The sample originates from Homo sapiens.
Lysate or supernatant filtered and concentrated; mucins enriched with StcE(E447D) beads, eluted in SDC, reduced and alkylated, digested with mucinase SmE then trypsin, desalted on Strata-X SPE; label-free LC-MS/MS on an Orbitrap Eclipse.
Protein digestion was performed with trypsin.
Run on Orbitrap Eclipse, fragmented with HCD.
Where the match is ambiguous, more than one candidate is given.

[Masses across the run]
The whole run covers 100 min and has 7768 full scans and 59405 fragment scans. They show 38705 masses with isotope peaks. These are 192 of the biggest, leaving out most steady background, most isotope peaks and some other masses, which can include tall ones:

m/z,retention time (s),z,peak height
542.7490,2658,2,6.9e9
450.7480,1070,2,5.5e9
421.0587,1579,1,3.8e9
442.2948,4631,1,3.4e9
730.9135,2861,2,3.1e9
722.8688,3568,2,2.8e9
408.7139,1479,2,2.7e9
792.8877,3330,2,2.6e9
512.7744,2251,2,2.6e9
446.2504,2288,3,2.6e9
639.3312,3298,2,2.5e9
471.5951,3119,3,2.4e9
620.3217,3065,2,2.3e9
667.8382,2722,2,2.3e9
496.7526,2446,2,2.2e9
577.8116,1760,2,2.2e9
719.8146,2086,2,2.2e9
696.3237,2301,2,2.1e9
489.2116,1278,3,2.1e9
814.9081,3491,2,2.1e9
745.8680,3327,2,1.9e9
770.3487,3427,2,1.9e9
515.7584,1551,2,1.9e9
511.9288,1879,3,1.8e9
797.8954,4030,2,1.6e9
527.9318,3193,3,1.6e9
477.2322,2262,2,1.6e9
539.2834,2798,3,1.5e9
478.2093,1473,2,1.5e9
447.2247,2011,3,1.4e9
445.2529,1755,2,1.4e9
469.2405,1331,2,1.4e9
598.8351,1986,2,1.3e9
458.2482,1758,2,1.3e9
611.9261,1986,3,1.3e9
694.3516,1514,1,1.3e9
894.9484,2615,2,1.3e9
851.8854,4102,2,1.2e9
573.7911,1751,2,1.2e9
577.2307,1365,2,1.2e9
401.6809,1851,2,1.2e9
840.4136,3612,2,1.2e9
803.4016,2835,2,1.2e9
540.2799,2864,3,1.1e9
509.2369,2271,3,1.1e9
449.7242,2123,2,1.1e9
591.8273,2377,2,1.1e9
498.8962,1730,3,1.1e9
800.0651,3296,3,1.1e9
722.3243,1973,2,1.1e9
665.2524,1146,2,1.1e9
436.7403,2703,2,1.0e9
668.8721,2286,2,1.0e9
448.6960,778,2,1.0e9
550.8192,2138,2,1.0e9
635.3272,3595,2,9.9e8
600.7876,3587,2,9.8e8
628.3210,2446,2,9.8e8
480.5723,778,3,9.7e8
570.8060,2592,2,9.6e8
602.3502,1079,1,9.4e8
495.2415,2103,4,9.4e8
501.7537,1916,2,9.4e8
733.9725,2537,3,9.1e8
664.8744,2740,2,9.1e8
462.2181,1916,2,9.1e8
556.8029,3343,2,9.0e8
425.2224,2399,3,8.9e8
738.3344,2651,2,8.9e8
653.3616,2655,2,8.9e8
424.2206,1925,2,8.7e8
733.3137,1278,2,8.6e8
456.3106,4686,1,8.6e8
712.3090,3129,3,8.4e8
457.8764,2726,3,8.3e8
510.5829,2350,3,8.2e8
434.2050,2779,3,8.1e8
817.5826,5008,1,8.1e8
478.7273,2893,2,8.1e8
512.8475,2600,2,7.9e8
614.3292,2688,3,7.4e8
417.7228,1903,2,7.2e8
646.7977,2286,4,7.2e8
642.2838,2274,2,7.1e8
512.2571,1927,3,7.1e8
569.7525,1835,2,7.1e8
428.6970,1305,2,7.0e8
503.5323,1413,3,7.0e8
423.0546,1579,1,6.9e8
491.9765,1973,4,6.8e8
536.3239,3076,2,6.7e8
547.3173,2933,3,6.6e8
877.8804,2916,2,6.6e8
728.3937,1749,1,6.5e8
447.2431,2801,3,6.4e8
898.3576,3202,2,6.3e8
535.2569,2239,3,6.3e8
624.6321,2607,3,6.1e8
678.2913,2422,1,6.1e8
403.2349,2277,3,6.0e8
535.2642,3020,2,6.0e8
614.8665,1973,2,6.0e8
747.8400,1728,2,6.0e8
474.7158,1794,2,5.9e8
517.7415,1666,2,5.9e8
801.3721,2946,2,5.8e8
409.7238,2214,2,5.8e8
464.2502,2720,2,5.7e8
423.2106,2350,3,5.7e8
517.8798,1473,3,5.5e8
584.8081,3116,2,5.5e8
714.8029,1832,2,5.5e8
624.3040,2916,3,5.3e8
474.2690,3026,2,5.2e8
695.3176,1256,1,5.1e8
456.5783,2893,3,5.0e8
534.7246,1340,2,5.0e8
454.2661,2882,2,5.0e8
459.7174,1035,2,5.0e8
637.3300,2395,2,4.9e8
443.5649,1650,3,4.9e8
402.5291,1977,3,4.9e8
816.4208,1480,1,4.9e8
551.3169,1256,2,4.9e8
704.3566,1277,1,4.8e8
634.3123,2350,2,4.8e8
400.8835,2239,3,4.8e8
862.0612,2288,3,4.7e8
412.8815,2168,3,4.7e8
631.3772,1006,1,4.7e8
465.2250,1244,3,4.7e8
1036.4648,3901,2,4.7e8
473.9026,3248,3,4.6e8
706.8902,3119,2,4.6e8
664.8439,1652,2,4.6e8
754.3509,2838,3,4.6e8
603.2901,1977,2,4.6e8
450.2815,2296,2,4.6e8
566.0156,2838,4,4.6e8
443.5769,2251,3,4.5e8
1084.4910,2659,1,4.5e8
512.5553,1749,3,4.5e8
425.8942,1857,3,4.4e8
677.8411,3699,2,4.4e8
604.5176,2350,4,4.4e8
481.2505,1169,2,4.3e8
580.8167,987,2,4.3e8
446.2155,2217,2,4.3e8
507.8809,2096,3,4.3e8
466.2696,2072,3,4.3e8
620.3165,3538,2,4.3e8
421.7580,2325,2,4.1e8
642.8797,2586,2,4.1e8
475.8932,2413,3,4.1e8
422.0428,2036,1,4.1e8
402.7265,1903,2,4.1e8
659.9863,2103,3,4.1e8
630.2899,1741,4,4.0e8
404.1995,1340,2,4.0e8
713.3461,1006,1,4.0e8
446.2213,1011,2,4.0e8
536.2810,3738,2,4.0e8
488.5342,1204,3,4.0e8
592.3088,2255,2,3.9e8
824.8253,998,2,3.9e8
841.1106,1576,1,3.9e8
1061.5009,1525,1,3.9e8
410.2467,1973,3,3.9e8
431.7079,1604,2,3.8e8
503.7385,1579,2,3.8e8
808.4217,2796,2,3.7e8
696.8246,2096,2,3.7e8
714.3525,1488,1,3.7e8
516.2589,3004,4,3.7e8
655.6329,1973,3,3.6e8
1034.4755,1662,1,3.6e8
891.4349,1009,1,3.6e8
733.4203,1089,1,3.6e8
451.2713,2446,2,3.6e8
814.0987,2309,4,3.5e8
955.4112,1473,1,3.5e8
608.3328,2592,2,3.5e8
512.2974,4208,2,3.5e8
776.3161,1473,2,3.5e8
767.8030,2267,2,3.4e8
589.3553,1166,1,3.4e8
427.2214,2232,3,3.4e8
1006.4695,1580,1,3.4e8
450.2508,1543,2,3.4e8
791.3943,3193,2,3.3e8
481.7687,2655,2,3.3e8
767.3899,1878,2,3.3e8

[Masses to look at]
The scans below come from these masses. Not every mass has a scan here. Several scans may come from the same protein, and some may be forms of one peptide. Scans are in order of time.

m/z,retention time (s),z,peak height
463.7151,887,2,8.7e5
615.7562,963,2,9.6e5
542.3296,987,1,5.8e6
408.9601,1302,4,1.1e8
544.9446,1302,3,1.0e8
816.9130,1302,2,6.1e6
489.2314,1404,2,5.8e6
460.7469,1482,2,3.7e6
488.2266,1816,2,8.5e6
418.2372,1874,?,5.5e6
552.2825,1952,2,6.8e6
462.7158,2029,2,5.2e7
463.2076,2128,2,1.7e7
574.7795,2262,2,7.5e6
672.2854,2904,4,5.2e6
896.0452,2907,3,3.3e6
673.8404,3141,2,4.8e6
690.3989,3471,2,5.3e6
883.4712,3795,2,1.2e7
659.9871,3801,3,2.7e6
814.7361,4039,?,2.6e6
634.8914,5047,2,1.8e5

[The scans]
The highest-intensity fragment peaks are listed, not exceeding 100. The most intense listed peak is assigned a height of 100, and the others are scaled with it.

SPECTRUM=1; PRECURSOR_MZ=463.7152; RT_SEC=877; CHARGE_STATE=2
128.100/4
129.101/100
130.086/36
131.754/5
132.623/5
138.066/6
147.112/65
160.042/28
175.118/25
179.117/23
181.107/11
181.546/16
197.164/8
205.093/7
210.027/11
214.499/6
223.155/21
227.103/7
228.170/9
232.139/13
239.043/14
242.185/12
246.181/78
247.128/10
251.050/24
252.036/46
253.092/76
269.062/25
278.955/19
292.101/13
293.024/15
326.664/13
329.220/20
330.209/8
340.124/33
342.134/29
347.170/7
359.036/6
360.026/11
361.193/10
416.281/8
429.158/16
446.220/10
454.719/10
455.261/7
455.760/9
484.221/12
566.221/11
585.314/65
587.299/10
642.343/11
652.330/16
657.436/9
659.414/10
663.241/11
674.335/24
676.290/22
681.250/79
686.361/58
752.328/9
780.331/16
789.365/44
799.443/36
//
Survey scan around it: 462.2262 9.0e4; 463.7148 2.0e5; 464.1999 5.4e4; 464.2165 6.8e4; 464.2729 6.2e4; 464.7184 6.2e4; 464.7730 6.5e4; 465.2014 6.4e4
Interpretation: HDSPEDVK
Estimated confidence: very strong, 99%
Other candidates: none found
Source protein: Stress-induced-phosphoprotein 1 (STIP1, P31948)
Peak annotations: 147.112 -> y1, 246.181 -> y2, 587.299 -> y5, 674.335 -> y6, 789.365 -> y7, 253.092 -> b2, 340.124 -> b3, 566.221 -> b5, 681.250 -> b6, 129.101 -> y1-H2O, 130.086 -> y1-NH3, 228.170 -> y2-H2O, 663.241 -> b6-H2O, 429.158 -> internal DSPE

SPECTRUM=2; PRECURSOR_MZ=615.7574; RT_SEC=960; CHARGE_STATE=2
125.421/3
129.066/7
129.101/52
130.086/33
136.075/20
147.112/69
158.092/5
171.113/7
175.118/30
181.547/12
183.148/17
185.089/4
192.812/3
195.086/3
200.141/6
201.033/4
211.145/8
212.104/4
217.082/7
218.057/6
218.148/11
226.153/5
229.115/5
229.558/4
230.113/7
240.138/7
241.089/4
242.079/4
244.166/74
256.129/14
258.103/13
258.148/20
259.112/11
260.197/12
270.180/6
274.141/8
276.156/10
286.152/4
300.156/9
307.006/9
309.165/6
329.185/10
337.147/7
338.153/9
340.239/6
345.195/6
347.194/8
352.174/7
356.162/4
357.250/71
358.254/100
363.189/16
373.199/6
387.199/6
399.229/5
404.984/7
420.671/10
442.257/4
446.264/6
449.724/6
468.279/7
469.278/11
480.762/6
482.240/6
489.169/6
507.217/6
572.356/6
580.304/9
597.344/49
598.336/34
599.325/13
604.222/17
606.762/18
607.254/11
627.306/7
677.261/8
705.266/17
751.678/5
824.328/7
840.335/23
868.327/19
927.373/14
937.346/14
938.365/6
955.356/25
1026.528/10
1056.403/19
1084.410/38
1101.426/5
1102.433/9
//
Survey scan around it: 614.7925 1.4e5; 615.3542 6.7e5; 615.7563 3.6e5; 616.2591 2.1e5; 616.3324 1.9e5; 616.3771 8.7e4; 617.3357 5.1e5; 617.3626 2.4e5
Interpretation: GC[+57.0215]DRDTYSEK
Estimated confidence: very strong, 99%
Other candidates: none found
Source protein: Calsyntenin-1 (CLSTN1, O94985)
Peak annotations: 147.112 -> y1, 276.156 -> y2, 363.189 -> y3, 627.306 -> y5, 449.724 -> y7 2+, 218.057 -> b2, 604.222 -> b5, 705.266 -> b6, 868.327 -> b7, 955.356 -> b8, 1084.410 -> b9, 130.086 -> y1-NH3, 258.148 -> y2-H2O, 937.346 -> b8-H2O, 840.335 -> a7, 927.373 -> a8, 1056.403 -> a9, 606.762 -> prec-H2O 2+, 607.254 -> prec-NH3 2+, 136.075 -> imm. Y

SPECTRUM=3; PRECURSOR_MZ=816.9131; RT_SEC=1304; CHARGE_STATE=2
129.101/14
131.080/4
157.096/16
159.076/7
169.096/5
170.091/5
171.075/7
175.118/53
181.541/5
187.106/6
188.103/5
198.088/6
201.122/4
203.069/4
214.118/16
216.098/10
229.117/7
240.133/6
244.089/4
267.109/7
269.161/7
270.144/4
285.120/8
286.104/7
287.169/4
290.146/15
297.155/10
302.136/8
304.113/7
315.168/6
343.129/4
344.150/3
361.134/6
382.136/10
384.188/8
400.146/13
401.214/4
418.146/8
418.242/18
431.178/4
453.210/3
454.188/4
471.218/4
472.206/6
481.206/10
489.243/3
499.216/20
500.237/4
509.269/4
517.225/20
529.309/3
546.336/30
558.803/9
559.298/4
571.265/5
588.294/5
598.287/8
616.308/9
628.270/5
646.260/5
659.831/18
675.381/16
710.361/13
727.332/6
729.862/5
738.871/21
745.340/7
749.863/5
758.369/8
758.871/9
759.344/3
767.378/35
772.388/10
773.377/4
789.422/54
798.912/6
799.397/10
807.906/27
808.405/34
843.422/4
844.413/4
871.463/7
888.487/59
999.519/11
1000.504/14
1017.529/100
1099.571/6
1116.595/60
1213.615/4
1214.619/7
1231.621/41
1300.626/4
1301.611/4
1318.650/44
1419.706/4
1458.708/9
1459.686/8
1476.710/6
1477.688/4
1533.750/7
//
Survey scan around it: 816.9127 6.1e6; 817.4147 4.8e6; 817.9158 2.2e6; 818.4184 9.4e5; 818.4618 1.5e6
Interpretation: VGGTSDVEVNEKKDR
Estimated confidence: very strong, 99%
Other candidates: none found
Source protein: 60 kDa heat shock protein, mitochondrial (HSPD1, P10809)
Peak annotations: 175.118 -> y1, 290.146 -> y2, 418.242 -> y3, 546.336 -> y4, 675.381 -> y5, 789.422 -> y6, 888.487 -> y7, 1017.529 -> y8, 509.269 -> y8 2+, 1116.595 -> y9, 558.803 -> y9 2+, 1231.621 -> y10, 616.308 -> y10 2+, 1318.650 -> y11, 659.831 -> y11 2+, 1419.706 -> y12, 710.361 -> y12 2+, 1476.710 -> y13, 738.871 -> y13 2+, 1533.750 -> y14, 767.378 -> y14 2+, 157.096 -> b2, 214.118 -> b3, 315.168 -> b4, 517.225 -> b6, 745.340 -> b8, 844.413 -> b9, 1458.708 -> b14, 729.862 -> b14 2+, 401.214 -> y3-NH3, 529.309 -> y4-NH3, 772.388 -> y6-NH3, 871.463 -> y7-NH3, 999.519 -> y8-H2O, 1000.504 -> y8-NH3, 1099.571 -> y9-NH3, 1213.615 -> y10-H2O, 1214.619 -> y10-NH3, 1300.626 -> y11-H2O, 1301.611 -> y11-NH3, 1459.686 -> y13-NH3, 758.369 -> y14-H2O 2+, 758.871 -> y14-NH3 2+, 297.155 -> b4-H2O, 384.188 -> b5-H2O, 499.216 -> b6-H2O, 598.287 -> b7-H2O, 727.332 -> b8-H2O, 129.101 -> a2, 287.169 -> a4, 807.906 -> prec-H2O 2+, 808.405 -> prec-NH3 2+, 131.080 -> internal GT-CO, 159.076 -> internal GT, 198.088 -> internal GGT-H2O, 201.122 -> internal VE-CO, 216.098 -> internal GGT, 229.117 -> internal VE, 286.104 -> internal TSD-H2O, 302.136 -> internal SDV, 304.113 -> internal TSD, 361.134 -> internal GTSD, 431.178 -> internal SDVE, 472.206 -> internal EVNE

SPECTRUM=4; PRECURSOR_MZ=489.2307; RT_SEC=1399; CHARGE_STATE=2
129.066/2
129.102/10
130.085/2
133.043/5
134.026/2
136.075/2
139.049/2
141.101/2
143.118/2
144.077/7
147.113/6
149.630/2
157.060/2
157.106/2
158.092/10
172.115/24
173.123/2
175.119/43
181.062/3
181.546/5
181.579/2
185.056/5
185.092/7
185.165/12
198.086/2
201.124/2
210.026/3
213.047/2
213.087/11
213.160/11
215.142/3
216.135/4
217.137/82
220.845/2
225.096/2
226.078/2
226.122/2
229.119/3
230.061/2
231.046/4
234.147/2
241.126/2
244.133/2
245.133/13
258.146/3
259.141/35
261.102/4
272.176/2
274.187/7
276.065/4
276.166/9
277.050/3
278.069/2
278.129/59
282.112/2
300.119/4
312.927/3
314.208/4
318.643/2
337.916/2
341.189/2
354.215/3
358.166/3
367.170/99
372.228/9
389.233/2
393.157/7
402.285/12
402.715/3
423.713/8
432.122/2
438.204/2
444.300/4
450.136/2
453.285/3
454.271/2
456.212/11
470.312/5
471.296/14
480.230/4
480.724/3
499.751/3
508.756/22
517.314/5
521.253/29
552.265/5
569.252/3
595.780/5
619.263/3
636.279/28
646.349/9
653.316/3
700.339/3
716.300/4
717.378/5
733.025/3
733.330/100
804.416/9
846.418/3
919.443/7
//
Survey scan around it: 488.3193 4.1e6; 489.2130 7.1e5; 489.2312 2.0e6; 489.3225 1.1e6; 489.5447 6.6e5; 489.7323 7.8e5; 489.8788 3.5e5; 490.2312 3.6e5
Interpretation: MLPDKDCR
Estimated confidence: very strong, 99%
Other candidates: none found
Source protein: Cofilin-1 (CFL1, P23528)
Peak annotations: 175.119 -> y1, 278.129 -> y2, 393.157 -> y3, 521.253 -> y4, 636.279 -> y5, 318.643 -> y5 2+, 733.330 -> y6, 367.170 -> y6 2+, 846.418 -> y7, 423.713 -> y7 2+, 245.133 -> b2, 700.339 -> b6, 158.092 -> y1-NH3, 261.102 -> y2-NH3, 716.300 -> y6-NH3, 358.166 -> y6-H2O 2+, 217.137 -> a2, 480.230 -> prec-H2O 2+, 480.724 -> prec-NH3 2+, 185.092 -> internal PD-CO, 213.087 -> internal PD, 456.212 -> internal PDKD

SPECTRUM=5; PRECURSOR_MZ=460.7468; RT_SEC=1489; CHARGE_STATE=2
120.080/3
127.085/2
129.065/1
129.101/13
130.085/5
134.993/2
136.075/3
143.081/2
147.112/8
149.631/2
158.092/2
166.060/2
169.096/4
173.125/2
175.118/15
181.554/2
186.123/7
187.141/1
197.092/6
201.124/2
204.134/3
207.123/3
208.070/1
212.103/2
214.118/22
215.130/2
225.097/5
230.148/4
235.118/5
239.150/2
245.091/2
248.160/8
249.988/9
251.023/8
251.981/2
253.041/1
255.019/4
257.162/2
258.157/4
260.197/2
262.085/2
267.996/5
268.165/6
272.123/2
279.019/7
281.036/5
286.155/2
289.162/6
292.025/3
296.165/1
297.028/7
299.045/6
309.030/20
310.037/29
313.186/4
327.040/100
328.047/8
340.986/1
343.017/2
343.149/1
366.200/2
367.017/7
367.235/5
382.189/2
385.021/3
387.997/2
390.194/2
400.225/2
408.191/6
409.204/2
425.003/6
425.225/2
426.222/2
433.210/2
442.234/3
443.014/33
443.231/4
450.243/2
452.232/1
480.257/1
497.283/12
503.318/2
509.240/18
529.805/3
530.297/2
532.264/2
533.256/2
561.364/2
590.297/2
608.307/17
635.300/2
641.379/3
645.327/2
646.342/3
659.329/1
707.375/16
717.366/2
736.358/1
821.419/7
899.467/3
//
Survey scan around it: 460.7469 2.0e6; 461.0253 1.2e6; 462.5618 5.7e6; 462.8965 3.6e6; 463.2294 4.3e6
Interpretation: VNVVTC[+57.0215]TK
Estimated confidence: very strong, 99%
Other candidates: none found
Source protein: Suppressor of tumorigenicity 14 protein (ST14, Q9Y5Y6)
Peak annotations: 147.112 -> y1, 248.160 -> y2, 408.191 -> y3, 509.240 -> y4, 608.307 -> y5, 707.375 -> y6, 821.419 -> y7, 214.118 -> b2, 313.186 -> b3, 129.101 -> y1-H2O, 130.085 -> y1-NH3, 230.148 -> y2-H2O, 590.297 -> y5-H2O, 197.092 -> b2-NH3, 186.123 -> a2, 452.232 -> prec-NH3 2+

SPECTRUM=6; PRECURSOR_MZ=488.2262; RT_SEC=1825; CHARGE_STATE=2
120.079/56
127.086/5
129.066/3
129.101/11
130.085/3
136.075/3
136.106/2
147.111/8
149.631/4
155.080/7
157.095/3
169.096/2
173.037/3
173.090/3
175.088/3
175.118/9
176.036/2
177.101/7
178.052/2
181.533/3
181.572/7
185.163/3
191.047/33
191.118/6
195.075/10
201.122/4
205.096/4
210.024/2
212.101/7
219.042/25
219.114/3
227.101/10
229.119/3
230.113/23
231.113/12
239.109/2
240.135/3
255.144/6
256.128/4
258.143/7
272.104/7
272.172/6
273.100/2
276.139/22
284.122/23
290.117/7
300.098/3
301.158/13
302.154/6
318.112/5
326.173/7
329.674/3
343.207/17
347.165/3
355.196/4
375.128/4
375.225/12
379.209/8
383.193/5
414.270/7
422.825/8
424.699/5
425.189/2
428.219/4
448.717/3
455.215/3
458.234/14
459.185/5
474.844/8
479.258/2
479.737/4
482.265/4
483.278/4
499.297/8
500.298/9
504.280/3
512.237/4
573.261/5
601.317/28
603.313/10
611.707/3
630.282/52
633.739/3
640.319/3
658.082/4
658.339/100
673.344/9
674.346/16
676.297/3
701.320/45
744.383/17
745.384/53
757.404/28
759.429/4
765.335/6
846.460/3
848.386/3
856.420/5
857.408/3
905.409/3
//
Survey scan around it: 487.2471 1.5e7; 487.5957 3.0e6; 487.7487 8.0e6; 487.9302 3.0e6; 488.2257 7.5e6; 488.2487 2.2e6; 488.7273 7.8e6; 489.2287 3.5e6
Interpretation: DCVGPEVEK
Estimated confidence: strong, 95%
Other candidates: none found
Source protein: Phosphoglycerate kinase 1 (PGK1, P00558)
Peak annotations: 147.111 -> y1, 375.225 -> y3, 601.317 -> y5, 301.158 -> y5 2+, 658.339 -> y6, 329.674 -> y6 2+, 757.404 -> y7, 379.209 -> y7 2+, 219.042 -> b2, 318.112 -> b3, 375.128 -> b4, 129.101 -> y1-H2O, 130.085 -> y1-NH3, 258.143 -> y2-H2O, 640.319 -> y6-H2O, 300.098 -> b3-H2O, 191.047 -> a2, 290.117 -> a3, 284.122 -> internal GPE, 326.173 -> internal PEV, 383.193 -> internal VGPE, 455.215 -> internal PEVE

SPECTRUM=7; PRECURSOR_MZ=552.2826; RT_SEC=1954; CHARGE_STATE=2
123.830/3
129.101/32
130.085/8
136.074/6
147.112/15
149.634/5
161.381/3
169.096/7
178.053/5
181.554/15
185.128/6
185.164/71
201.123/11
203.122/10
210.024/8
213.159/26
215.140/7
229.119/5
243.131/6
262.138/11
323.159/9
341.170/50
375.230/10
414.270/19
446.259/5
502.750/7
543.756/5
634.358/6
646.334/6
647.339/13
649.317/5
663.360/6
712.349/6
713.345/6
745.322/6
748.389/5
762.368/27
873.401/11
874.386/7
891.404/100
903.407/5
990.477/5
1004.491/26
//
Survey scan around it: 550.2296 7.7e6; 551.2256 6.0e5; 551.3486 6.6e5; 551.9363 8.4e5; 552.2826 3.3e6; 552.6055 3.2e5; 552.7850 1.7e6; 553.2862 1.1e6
Interpretation: VLEDNSALDK
Estimated confidence: very strong, 99%
Other candidates: none found
Source protein: Dipeptidyl peptidase 4 (DPP4, P27487)
Peak annotations: 147.112 -> y1, 262.138 -> y2, 375.230 -> y3, 446.259 -> y4, 647.339 -> y6, 762.368 -> y7, 891.404 -> y8, 1004.491 -> y9, 502.750 -> y9 2+, 213.159 -> b2, 129.101 -> y1-H2O, 130.085 -> y1-NH3, 745.322 -> y7-NH3, 873.401 -> y8-H2O, 874.386 -> y8-NH3, 185.164 -> a2, 185.128 -> internal AL, 201.123 -> internal LD-CO, 229.119 -> internal LD

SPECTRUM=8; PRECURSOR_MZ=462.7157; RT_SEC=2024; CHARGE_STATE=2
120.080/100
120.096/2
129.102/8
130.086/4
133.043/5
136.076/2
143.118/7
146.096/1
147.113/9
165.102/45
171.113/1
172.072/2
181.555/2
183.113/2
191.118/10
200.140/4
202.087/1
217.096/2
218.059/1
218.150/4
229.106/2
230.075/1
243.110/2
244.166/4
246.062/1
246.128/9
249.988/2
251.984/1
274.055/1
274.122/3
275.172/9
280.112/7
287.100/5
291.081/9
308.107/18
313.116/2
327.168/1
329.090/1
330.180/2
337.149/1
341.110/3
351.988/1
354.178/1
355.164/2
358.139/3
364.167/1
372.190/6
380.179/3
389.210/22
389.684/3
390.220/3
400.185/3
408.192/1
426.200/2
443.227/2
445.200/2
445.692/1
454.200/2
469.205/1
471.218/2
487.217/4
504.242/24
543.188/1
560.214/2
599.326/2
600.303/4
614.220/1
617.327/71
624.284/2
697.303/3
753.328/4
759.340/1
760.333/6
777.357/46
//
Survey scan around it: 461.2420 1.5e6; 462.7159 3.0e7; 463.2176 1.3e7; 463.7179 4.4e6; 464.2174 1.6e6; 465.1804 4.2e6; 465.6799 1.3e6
Interpretation: FC[+57.0215]LDNGAK
Estimated confidence: very strong, 99%
Other candidates: none found
Source protein: Phosphoglycerate kinase 1 (PGK1, P00558)
Peak annotations: 147.113 -> y1, 218.150 -> y2, 275.172 -> y3, 504.242 -> y5, 617.327 -> y6, 777.357 -> y7, 308.107 -> b2, 129.102 -> y1-H2O, 130.086 -> y1-NH3, 200.140 -> y2-H2O, 372.190 -> y4-NH3, 487.217 -> y5-NH3, 600.303 -> y6-NH3, 759.340 -> y7-H2O, 760.333 -> y7-NH3, 380.179 -> y7-H2O 2+, 280.112 -> a2, 454.200 -> prec-NH3 2+, 172.072 -> internal NG, 243.110 -> internal NGA, 246.128 -> internal C[+57.0215]L-CO, 274.122 -> internal C[+57.0215]L, 287.100 -> internal DNG, 358.139 -> internal DNGA, 400.185 -> internal LDNG, 120.080 -> imm. F, 133.043 -> imm. C(cam)

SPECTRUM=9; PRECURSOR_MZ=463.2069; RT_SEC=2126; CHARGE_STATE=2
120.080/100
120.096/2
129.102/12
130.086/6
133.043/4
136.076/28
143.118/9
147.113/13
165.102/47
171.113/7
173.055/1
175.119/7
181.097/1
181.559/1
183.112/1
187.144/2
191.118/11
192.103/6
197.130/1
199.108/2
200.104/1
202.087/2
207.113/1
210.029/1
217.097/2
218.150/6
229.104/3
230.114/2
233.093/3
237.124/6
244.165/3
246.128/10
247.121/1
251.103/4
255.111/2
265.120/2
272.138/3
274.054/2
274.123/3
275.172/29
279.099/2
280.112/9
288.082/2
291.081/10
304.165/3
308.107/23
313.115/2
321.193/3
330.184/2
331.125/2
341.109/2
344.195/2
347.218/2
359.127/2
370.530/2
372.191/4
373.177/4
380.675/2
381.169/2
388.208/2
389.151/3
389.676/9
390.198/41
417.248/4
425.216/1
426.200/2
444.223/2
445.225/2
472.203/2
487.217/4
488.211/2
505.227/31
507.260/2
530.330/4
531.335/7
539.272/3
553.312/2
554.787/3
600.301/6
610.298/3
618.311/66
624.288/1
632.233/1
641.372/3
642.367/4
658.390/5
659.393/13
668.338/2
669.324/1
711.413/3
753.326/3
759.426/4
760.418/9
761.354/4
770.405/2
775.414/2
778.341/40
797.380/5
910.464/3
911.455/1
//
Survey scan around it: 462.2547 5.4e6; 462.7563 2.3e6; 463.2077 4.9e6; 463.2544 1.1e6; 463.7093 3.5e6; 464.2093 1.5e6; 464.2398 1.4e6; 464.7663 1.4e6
Relative to scan 8, the neutral mass is about 0.98 Da heavier. Recurring here: scan 8's b2, y1, y2 and y3. Shifted by that mass: that scan's y5 to 505.227, y6 to 618.311, y7 to 778.341.
Interpretation: FC[+57.0215]LDN[+0.9840]GAK
Estimated confidence: very strong, 99%
Other candidates: none found
Source protein: Phosphoglycerate kinase 1 (PGK1, P00558)
Peak annotations: 147.113 -> y1, 218.150 -> y2, 275.172 -> y3, 390.198 -> y4, 505.227 -> y5, 618.311 -> y6, 778.341 -> y7, 389.676 -> y7 2+, 308.107 -> b2, 129.102 -> y1-H2O, 130.086 -> y1-NH3, 372.191 -> y4-H2O, 373.177 -> y4-NH3, 487.217 -> y5-H2O, 600.301 -> y6-H2O, 280.112 -> a2, 173.055 -> internal N[+0.9840]G, 246.128 -> internal C[+57.0215]L-CO, 274.123 -> internal C[+57.0215]L, 288.082 -> internal DN[+0.9840]G, 389.151 -> internal C[+57.0215]LD, 120.080 -> imm. F, 133.043 -> imm. C(cam)

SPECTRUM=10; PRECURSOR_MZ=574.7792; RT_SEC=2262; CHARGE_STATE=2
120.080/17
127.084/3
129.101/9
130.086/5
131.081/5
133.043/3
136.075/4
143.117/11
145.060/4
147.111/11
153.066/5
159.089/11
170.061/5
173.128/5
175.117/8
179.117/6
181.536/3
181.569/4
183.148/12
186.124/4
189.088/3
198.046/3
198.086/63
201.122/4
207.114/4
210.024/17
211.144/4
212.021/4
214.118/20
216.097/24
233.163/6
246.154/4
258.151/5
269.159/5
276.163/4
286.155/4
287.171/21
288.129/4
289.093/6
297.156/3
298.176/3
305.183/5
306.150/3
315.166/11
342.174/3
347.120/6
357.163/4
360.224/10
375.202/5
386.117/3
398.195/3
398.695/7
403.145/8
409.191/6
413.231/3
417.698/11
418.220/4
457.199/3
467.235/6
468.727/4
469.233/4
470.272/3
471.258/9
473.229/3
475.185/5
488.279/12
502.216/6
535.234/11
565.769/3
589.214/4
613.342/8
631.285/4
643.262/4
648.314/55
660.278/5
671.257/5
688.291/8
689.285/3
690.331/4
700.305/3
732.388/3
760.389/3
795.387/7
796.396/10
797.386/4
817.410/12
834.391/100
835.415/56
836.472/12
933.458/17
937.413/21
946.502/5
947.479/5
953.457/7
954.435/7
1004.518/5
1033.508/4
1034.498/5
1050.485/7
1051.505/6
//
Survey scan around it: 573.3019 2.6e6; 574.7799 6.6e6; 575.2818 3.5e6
Interpretation: GSAVWC[+57.0215]QNVK
Estimated confidence: very strong, 99%
Other candidates: none found
Source protein: Prosaposin (PSAP, P07602)
Peak annotations: 147.111 -> y1, 360.224 -> y3, 488.279 -> y4, 648.314 -> y5, 834.391 -> y6, 417.698 -> y6 2+, 933.458 -> y7, 467.235 -> y7 2+, 145.060 -> b2, 216.097 -> b3, 315.166 -> b4, 129.101 -> y1-H2O, 130.086 -> y1-NH3, 470.272 -> y4-H2O, 471.258 -> y4-NH3, 631.285 -> y5-NH3, 409.191 -> y6-NH3 2+, 198.086 -> b3-H2O, 297.156 -> b4-H2O, 643.262 -> b6-H2O, 287.171 -> a4, 565.769 -> prec-H2O 2+, 186.124 -> internal NV-CO, 214.118 -> internal NV, 286.155 -> internal VW, 342.174 -> internal QNV, 589.214 -> internal WC[+57.0215]QN, 133.043 -> imm. C(cam), 159.089 -> imm. W

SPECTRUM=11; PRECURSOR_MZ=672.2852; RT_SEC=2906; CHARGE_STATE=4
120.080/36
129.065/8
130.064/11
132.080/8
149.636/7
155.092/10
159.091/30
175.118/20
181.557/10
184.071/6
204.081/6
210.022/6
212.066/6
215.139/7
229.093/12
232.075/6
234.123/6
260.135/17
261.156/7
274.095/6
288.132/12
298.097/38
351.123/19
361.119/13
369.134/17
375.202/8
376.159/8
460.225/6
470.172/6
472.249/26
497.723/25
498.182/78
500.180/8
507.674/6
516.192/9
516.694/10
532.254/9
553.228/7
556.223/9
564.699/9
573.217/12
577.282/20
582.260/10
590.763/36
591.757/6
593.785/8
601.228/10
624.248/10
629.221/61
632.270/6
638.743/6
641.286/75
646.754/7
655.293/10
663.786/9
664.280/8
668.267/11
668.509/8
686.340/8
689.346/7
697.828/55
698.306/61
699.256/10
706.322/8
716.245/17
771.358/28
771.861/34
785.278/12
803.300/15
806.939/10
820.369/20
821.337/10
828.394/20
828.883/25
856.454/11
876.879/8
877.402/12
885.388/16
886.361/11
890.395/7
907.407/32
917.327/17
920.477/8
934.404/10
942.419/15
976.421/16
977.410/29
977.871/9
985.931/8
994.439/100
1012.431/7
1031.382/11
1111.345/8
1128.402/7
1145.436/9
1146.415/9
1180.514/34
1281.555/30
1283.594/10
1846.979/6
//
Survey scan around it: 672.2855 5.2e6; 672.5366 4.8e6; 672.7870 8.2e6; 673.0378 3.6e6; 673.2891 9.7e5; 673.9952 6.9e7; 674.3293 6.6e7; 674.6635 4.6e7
Interpretation: HC[+57.0215]AEMSSNNNFLTWSSNEC[+57.0215]NKR
Estimated confidence: very strong, 99%
Other candidates: none found
Source protein: Regenerating islet-derived protein 4 (REG4, Q9BYZ8)
Peak annotations: 175.118 -> y1, 577.282 -> y4, 706.322 -> y5, 820.369 -> y6, 907.407 -> y7, 994.439 -> y8, 497.723 -> y8 2+, 1180.514 -> y9, 590.763 -> y9 2+, 1281.555 -> y10, 641.286 -> y10 2+, 697.828 -> y11 2+, 771.358 -> y12 2+, 828.394 -> y13 2+, 885.388 -> y14 2+, 942.419 -> y15 2+, 985.931 -> y16 2+, 298.097 -> b2, 369.134 -> b3, 498.182 -> b4, 629.221 -> b5, 716.245 -> b6, 917.327 -> b8, 1031.382 -> b9, 516.192 -> b9 2+, 573.217 -> b10 2+, 646.754 -> b11 2+, 890.395 -> y7-NH3, 976.421 -> y8-H2O, 977.410 -> y8-NH3, 632.270 -> y10-H2O 2+, 876.879 -> y14-NH3 2+, 351.123 -> b3-H2O, 785.278 -> b7-H2O, 507.674 -> b9-NH3 2+, 1128.402 -> b10-NH3, 564.699 -> b10-NH3 2+, 204.081 -> internal C[+57.0215]A-CO, 215.139 -> internal LT, 229.093 -> internal NN, 232.075 -> internal C[+57.0215]A, 288.132 -> internal TW, 361.119 -> internal C[+57.0215]AE, 375.202 -> internal NFL, 376.159 -> internal NNF, 120.080 -> imm. F, 159.091 -> imm. W, 516.694 -> b9 2+ 13C, 771.861 -> y12 2+ 13C

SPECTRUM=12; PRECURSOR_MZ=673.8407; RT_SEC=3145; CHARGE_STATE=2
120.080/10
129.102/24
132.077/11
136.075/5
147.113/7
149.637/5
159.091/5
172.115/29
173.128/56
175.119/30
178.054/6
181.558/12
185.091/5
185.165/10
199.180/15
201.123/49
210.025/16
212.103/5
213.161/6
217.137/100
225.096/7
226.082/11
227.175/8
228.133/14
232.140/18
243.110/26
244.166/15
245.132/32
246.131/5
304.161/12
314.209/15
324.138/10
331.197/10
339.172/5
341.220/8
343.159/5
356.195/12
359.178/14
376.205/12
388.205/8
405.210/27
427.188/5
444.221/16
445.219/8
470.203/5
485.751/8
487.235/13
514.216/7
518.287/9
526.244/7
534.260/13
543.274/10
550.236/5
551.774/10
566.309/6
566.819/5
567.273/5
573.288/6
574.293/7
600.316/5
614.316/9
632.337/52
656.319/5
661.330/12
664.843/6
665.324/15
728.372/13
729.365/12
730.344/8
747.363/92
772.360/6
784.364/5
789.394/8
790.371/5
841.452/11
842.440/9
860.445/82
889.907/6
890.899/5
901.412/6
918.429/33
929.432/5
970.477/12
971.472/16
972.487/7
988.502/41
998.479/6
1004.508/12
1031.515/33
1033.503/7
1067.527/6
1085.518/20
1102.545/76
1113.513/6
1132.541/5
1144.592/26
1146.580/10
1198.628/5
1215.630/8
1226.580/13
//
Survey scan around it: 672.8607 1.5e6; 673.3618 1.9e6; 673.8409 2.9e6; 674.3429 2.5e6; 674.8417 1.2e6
Interpretation: IMNGNLSAEIER
Estimated confidence: strong, 90%
Other candidates: none found
Source protein: Apoptosis-stimulating of p53 protein 1 (PPP1R13B, Q96KQ4)
Peak annotations: 175.119 -> y1, 304.161 -> y2, 988.502 -> y9, 1102.545 -> y10, 551.774 -> y10 2+, 245.132 -> b2, 359.178 -> b3, 730.344 -> b7, 971.472 -> y9-NH3, 485.751 -> y9-H2O 2+, 1085.518 -> y10-NH3, 784.364 -> b8-NH3, 217.137 -> a2, 664.843 -> prec-H2O 2+, 665.324 -> prec-NH3 2+
Probably co-isolated: TVIIEQSWGSPK/2 at m/z 672.86, with 147.113 -> y1, 201.123 -> b2, 244.166 -> y2, 314.209 -> b3, 331.197 -> y3, 574.293 -> y5, 661.330 -> y6, 918.429 -> y8, 1031.515 -> y9, 1144.592 -> y10

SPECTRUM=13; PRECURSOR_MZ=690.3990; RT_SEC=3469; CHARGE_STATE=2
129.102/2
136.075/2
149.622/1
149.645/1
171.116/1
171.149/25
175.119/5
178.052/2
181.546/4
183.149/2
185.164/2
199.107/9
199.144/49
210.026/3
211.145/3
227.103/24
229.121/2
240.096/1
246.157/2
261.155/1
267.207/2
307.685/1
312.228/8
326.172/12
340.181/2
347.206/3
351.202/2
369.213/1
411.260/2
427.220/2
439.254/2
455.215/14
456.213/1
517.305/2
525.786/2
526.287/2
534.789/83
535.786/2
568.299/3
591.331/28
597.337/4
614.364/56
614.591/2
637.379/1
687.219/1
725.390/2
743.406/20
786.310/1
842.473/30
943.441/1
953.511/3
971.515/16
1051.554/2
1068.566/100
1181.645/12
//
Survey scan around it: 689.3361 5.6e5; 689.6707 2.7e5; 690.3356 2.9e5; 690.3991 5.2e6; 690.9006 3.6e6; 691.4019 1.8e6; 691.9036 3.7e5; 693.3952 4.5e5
Interpretation: VVLPEVEPGLTAR
Estimated confidence: very strong, 99%
Other candidates: none found
Source protein: Syndecan-1 (SDC1, P18827)
Peak annotations: 175.119 -> y1, 246.157 -> y2, 347.206 -> y3, 517.305 -> y5, 614.364 -> y6, 307.685 -> y6 2+, 743.406 -> y7, 842.473 -> y8, 971.515 -> y9, 1068.566 -> y10, 534.789 -> y10 2+, 1181.645 -> y11, 591.331 -> y11 2+, 199.144 -> b2, 312.228 -> b3, 597.337 -> y6-NH3, 725.390 -> y7-H2O, 953.511 -> y9-H2O, 1051.554 -> y10-NH3, 525.786 -> y10-H2O 2+, 171.149 -> a2, 183.149 -> internal LP-CO, 199.107 -> internal PE-CO, 211.145 -> internal LP, 227.103 -> internal PE, 326.172 -> internal PEV, 369.213 -> internal PGLT, 439.254 -> internal VLPE, 455.215 -> internal PEVE, 526.287 -> y10-H2O 2+ 13C

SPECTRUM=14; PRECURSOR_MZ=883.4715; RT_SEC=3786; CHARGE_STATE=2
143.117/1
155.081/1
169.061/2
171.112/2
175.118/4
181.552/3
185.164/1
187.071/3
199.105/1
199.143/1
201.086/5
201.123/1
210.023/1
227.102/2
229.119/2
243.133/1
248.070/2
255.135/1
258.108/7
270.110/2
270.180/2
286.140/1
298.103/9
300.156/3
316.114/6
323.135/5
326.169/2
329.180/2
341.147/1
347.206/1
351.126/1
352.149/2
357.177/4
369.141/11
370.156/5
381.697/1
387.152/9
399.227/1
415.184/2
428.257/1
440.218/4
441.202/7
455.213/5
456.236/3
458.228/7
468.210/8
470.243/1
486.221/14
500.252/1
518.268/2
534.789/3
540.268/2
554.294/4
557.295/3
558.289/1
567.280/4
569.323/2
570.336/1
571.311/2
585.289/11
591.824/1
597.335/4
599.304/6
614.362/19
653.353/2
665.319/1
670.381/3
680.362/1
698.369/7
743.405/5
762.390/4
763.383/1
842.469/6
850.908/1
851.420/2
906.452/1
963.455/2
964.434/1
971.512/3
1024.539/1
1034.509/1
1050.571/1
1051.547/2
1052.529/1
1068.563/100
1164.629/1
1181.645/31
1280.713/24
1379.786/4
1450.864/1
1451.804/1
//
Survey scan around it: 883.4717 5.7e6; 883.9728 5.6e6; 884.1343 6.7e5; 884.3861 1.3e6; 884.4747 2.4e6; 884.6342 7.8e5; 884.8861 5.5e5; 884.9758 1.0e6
Compared with scan 13, the neutral mass is about 386.14 Da heavier. Recurring here: that scan's y3, y6, y7, y8, y9, y10, y10 2+ and y11. Moved by the same mass: scan 13's b2 to 585.289 (b6 here), b3 to 698.369 (b7 here).
Interpretation: EGEAVVLPEVEPGLTAR
Estimated confidence: very strong, 99%
Other candidates: none found
Source protein: Syndecan-1 (SDC1, P18827)
Peak annotations: 175.118 -> y1, 347.206 -> y3, 614.362 -> y6, 743.405 -> y7, 842.469 -> y8, 971.512 -> y9, 1068.563 -> y10, 534.789 -> y10 2+, 1181.645 -> y11, 1280.713 -> y12, 1379.786 -> y13, 187.071 -> b2, 316.114 -> b3, 387.152 -> b4, 486.221 -> b5, 585.289 -> b6, 698.369 -> b7, 597.335 -> y6-NH3, 1050.571 -> y10-H2O, 1051.547 -> y10-NH3, 1164.629 -> y11-NH3, 169.061 -> b2-H2O, 298.103 -> b3-H2O, 369.141 -> b4-H2O, 468.210 -> b5-H2O, 567.280 -> b6-H2O, 680.362 -> b7-H2O, 906.452 -> b9-H2O, 557.295 -> a6, 143.117 -> internal AV-CO, 155.081 -> internal PG, 171.112 -> internal AV, 199.105 -> internal PE-CO, 199.143 -> internal VV, 201.086 -> internal EA, 201.123 -> internal EV-CO, 227.102 -> internal PE, 229.119 -> internal EV, 258.108 -> internal GEA, 270.180 -> internal AVV, 300.156 -> internal EAV, 326.169 -> internal PEV, 357.177 -> internal GEAV, 455.213 -> internal PEVE

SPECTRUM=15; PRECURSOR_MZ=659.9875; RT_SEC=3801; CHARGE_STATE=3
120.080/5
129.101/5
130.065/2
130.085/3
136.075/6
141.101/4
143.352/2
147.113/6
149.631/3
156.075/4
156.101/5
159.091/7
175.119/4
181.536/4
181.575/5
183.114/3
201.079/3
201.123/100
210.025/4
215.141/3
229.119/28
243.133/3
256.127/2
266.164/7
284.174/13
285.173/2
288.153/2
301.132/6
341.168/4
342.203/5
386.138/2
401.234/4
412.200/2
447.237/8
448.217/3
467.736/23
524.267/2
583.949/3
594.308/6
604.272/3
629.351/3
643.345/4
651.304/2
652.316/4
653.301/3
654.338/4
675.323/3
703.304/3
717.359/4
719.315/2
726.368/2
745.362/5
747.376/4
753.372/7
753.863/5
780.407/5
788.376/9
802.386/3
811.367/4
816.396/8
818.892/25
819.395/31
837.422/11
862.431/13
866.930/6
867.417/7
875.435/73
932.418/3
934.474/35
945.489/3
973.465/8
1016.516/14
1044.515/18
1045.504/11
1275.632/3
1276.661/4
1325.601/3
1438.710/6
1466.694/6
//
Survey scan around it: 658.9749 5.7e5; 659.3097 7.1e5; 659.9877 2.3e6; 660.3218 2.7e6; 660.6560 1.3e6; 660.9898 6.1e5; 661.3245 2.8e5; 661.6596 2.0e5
Interpretation: DIIMRPSC[+57.0215]APGWFYHK
Estimated confidence: very strong, 99%
Other candidates: none found
Source protein: Regenerating islet-derived protein 4 (REG4, Q9BYZ8)
Peak annotations: 147.113 -> y1, 284.174 -> y2, 447.237 -> y3, 594.308 -> y4, 837.422 -> y6, 934.474 -> y7, 467.736 -> y7 2+, 675.323 -> y11 2+, 753.372 -> y12 2+, 818.892 -> y13 2+, 875.435 -> y14 2+, 229.119 -> b2, 342.203 -> b3, 629.351 -> b5, 973.465 -> b8, 1044.515 -> b9, 130.085 -> y1-NH3, 266.164 -> y2-H2O, 866.930 -> y14-NH3 2+, 201.123 -> a2, 1016.516 -> a9, 288.153 -> internal MR, 301.132 -> internal YH, 401.234 -> internal IMR, 412.200 -> internal APGW, 120.080 -> imm. F, 136.075 -> imm. Y, 159.091 -> imm. W, 819.395 -> y13 2+ 13C

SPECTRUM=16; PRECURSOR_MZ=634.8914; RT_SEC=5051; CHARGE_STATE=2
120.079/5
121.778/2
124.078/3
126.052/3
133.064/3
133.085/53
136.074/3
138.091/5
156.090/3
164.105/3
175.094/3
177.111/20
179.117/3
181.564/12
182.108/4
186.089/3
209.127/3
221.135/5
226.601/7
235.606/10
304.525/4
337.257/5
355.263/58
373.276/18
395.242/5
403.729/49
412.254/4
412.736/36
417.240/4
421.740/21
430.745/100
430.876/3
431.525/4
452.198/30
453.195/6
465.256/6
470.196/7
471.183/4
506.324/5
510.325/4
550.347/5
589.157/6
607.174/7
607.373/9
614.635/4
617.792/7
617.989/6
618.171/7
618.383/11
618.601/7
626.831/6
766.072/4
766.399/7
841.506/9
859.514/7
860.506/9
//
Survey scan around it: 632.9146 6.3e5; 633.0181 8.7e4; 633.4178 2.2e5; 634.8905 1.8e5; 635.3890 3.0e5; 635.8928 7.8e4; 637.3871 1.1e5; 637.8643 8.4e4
Interpretation: unknown

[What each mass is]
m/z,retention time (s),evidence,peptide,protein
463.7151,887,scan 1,HDSPEDVK,STIP1
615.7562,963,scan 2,GC[+57.0215]DRDTYSEK,CLSTN1
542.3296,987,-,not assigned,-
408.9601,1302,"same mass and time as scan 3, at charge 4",VGGTSDVEVNEKKDR,HSPD1
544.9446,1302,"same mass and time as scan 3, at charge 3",VGGTSDVEVNEKKDR,HSPD1
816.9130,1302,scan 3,VGGTSDVEVNEKKDR,HSPD1
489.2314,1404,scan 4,MLPDKDCR,CFL1
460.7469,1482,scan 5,VNVVTC[+57.0215]TK,ST14
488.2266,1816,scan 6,DCVGPEVEK,PGK1
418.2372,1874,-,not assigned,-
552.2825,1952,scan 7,VLEDNSALDK,DPP4
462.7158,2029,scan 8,FC[+57.0215]LDNGAK,PGK1
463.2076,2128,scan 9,FC[+57.0215]LDN[+0.9840]GAK,PGK1
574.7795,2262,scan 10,GSAVWC[+57.0215]QNVK,PSAP
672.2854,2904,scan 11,HC[+57.0215]AEMSSNNNFLTWSSNEC[+57.0215]NKR,REG4
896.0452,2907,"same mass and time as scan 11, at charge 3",HC[+57.0215]AEMSSNNNFLTWSSNEC[+57.0215]NKR,REG4
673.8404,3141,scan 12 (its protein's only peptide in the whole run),IMNGNLSAEIER,PPP1R13B (rests on one peptide)
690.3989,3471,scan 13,VVLPEVEPGLTAR,SDC1
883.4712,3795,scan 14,EGEAVVLPEVEPGLTAR,SDC1
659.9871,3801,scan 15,DIIMRPSC[+57.0215]APGWFYHK,REG4
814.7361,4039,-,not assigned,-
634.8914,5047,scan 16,not assigned,-

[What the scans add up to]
- Scans 6, 8 and 9: 2 peptides of Phosphoglycerate kinase 1 (PGK1, P00558). These scans cover residues 49-56 and 98-106 of its 417 residues.
- Scans 11 and 15: 2 peptides of Regenerating islet-derived protein 4 (REG4, Q9BYZ8). These scans cover residues 23-38 and 128-149 of its 158 residues.
- Scans 13 and 14: 2 peptides of Syndecan-1 (SDC1, P18827). These scans cover residues 101-117 of its 310 residues.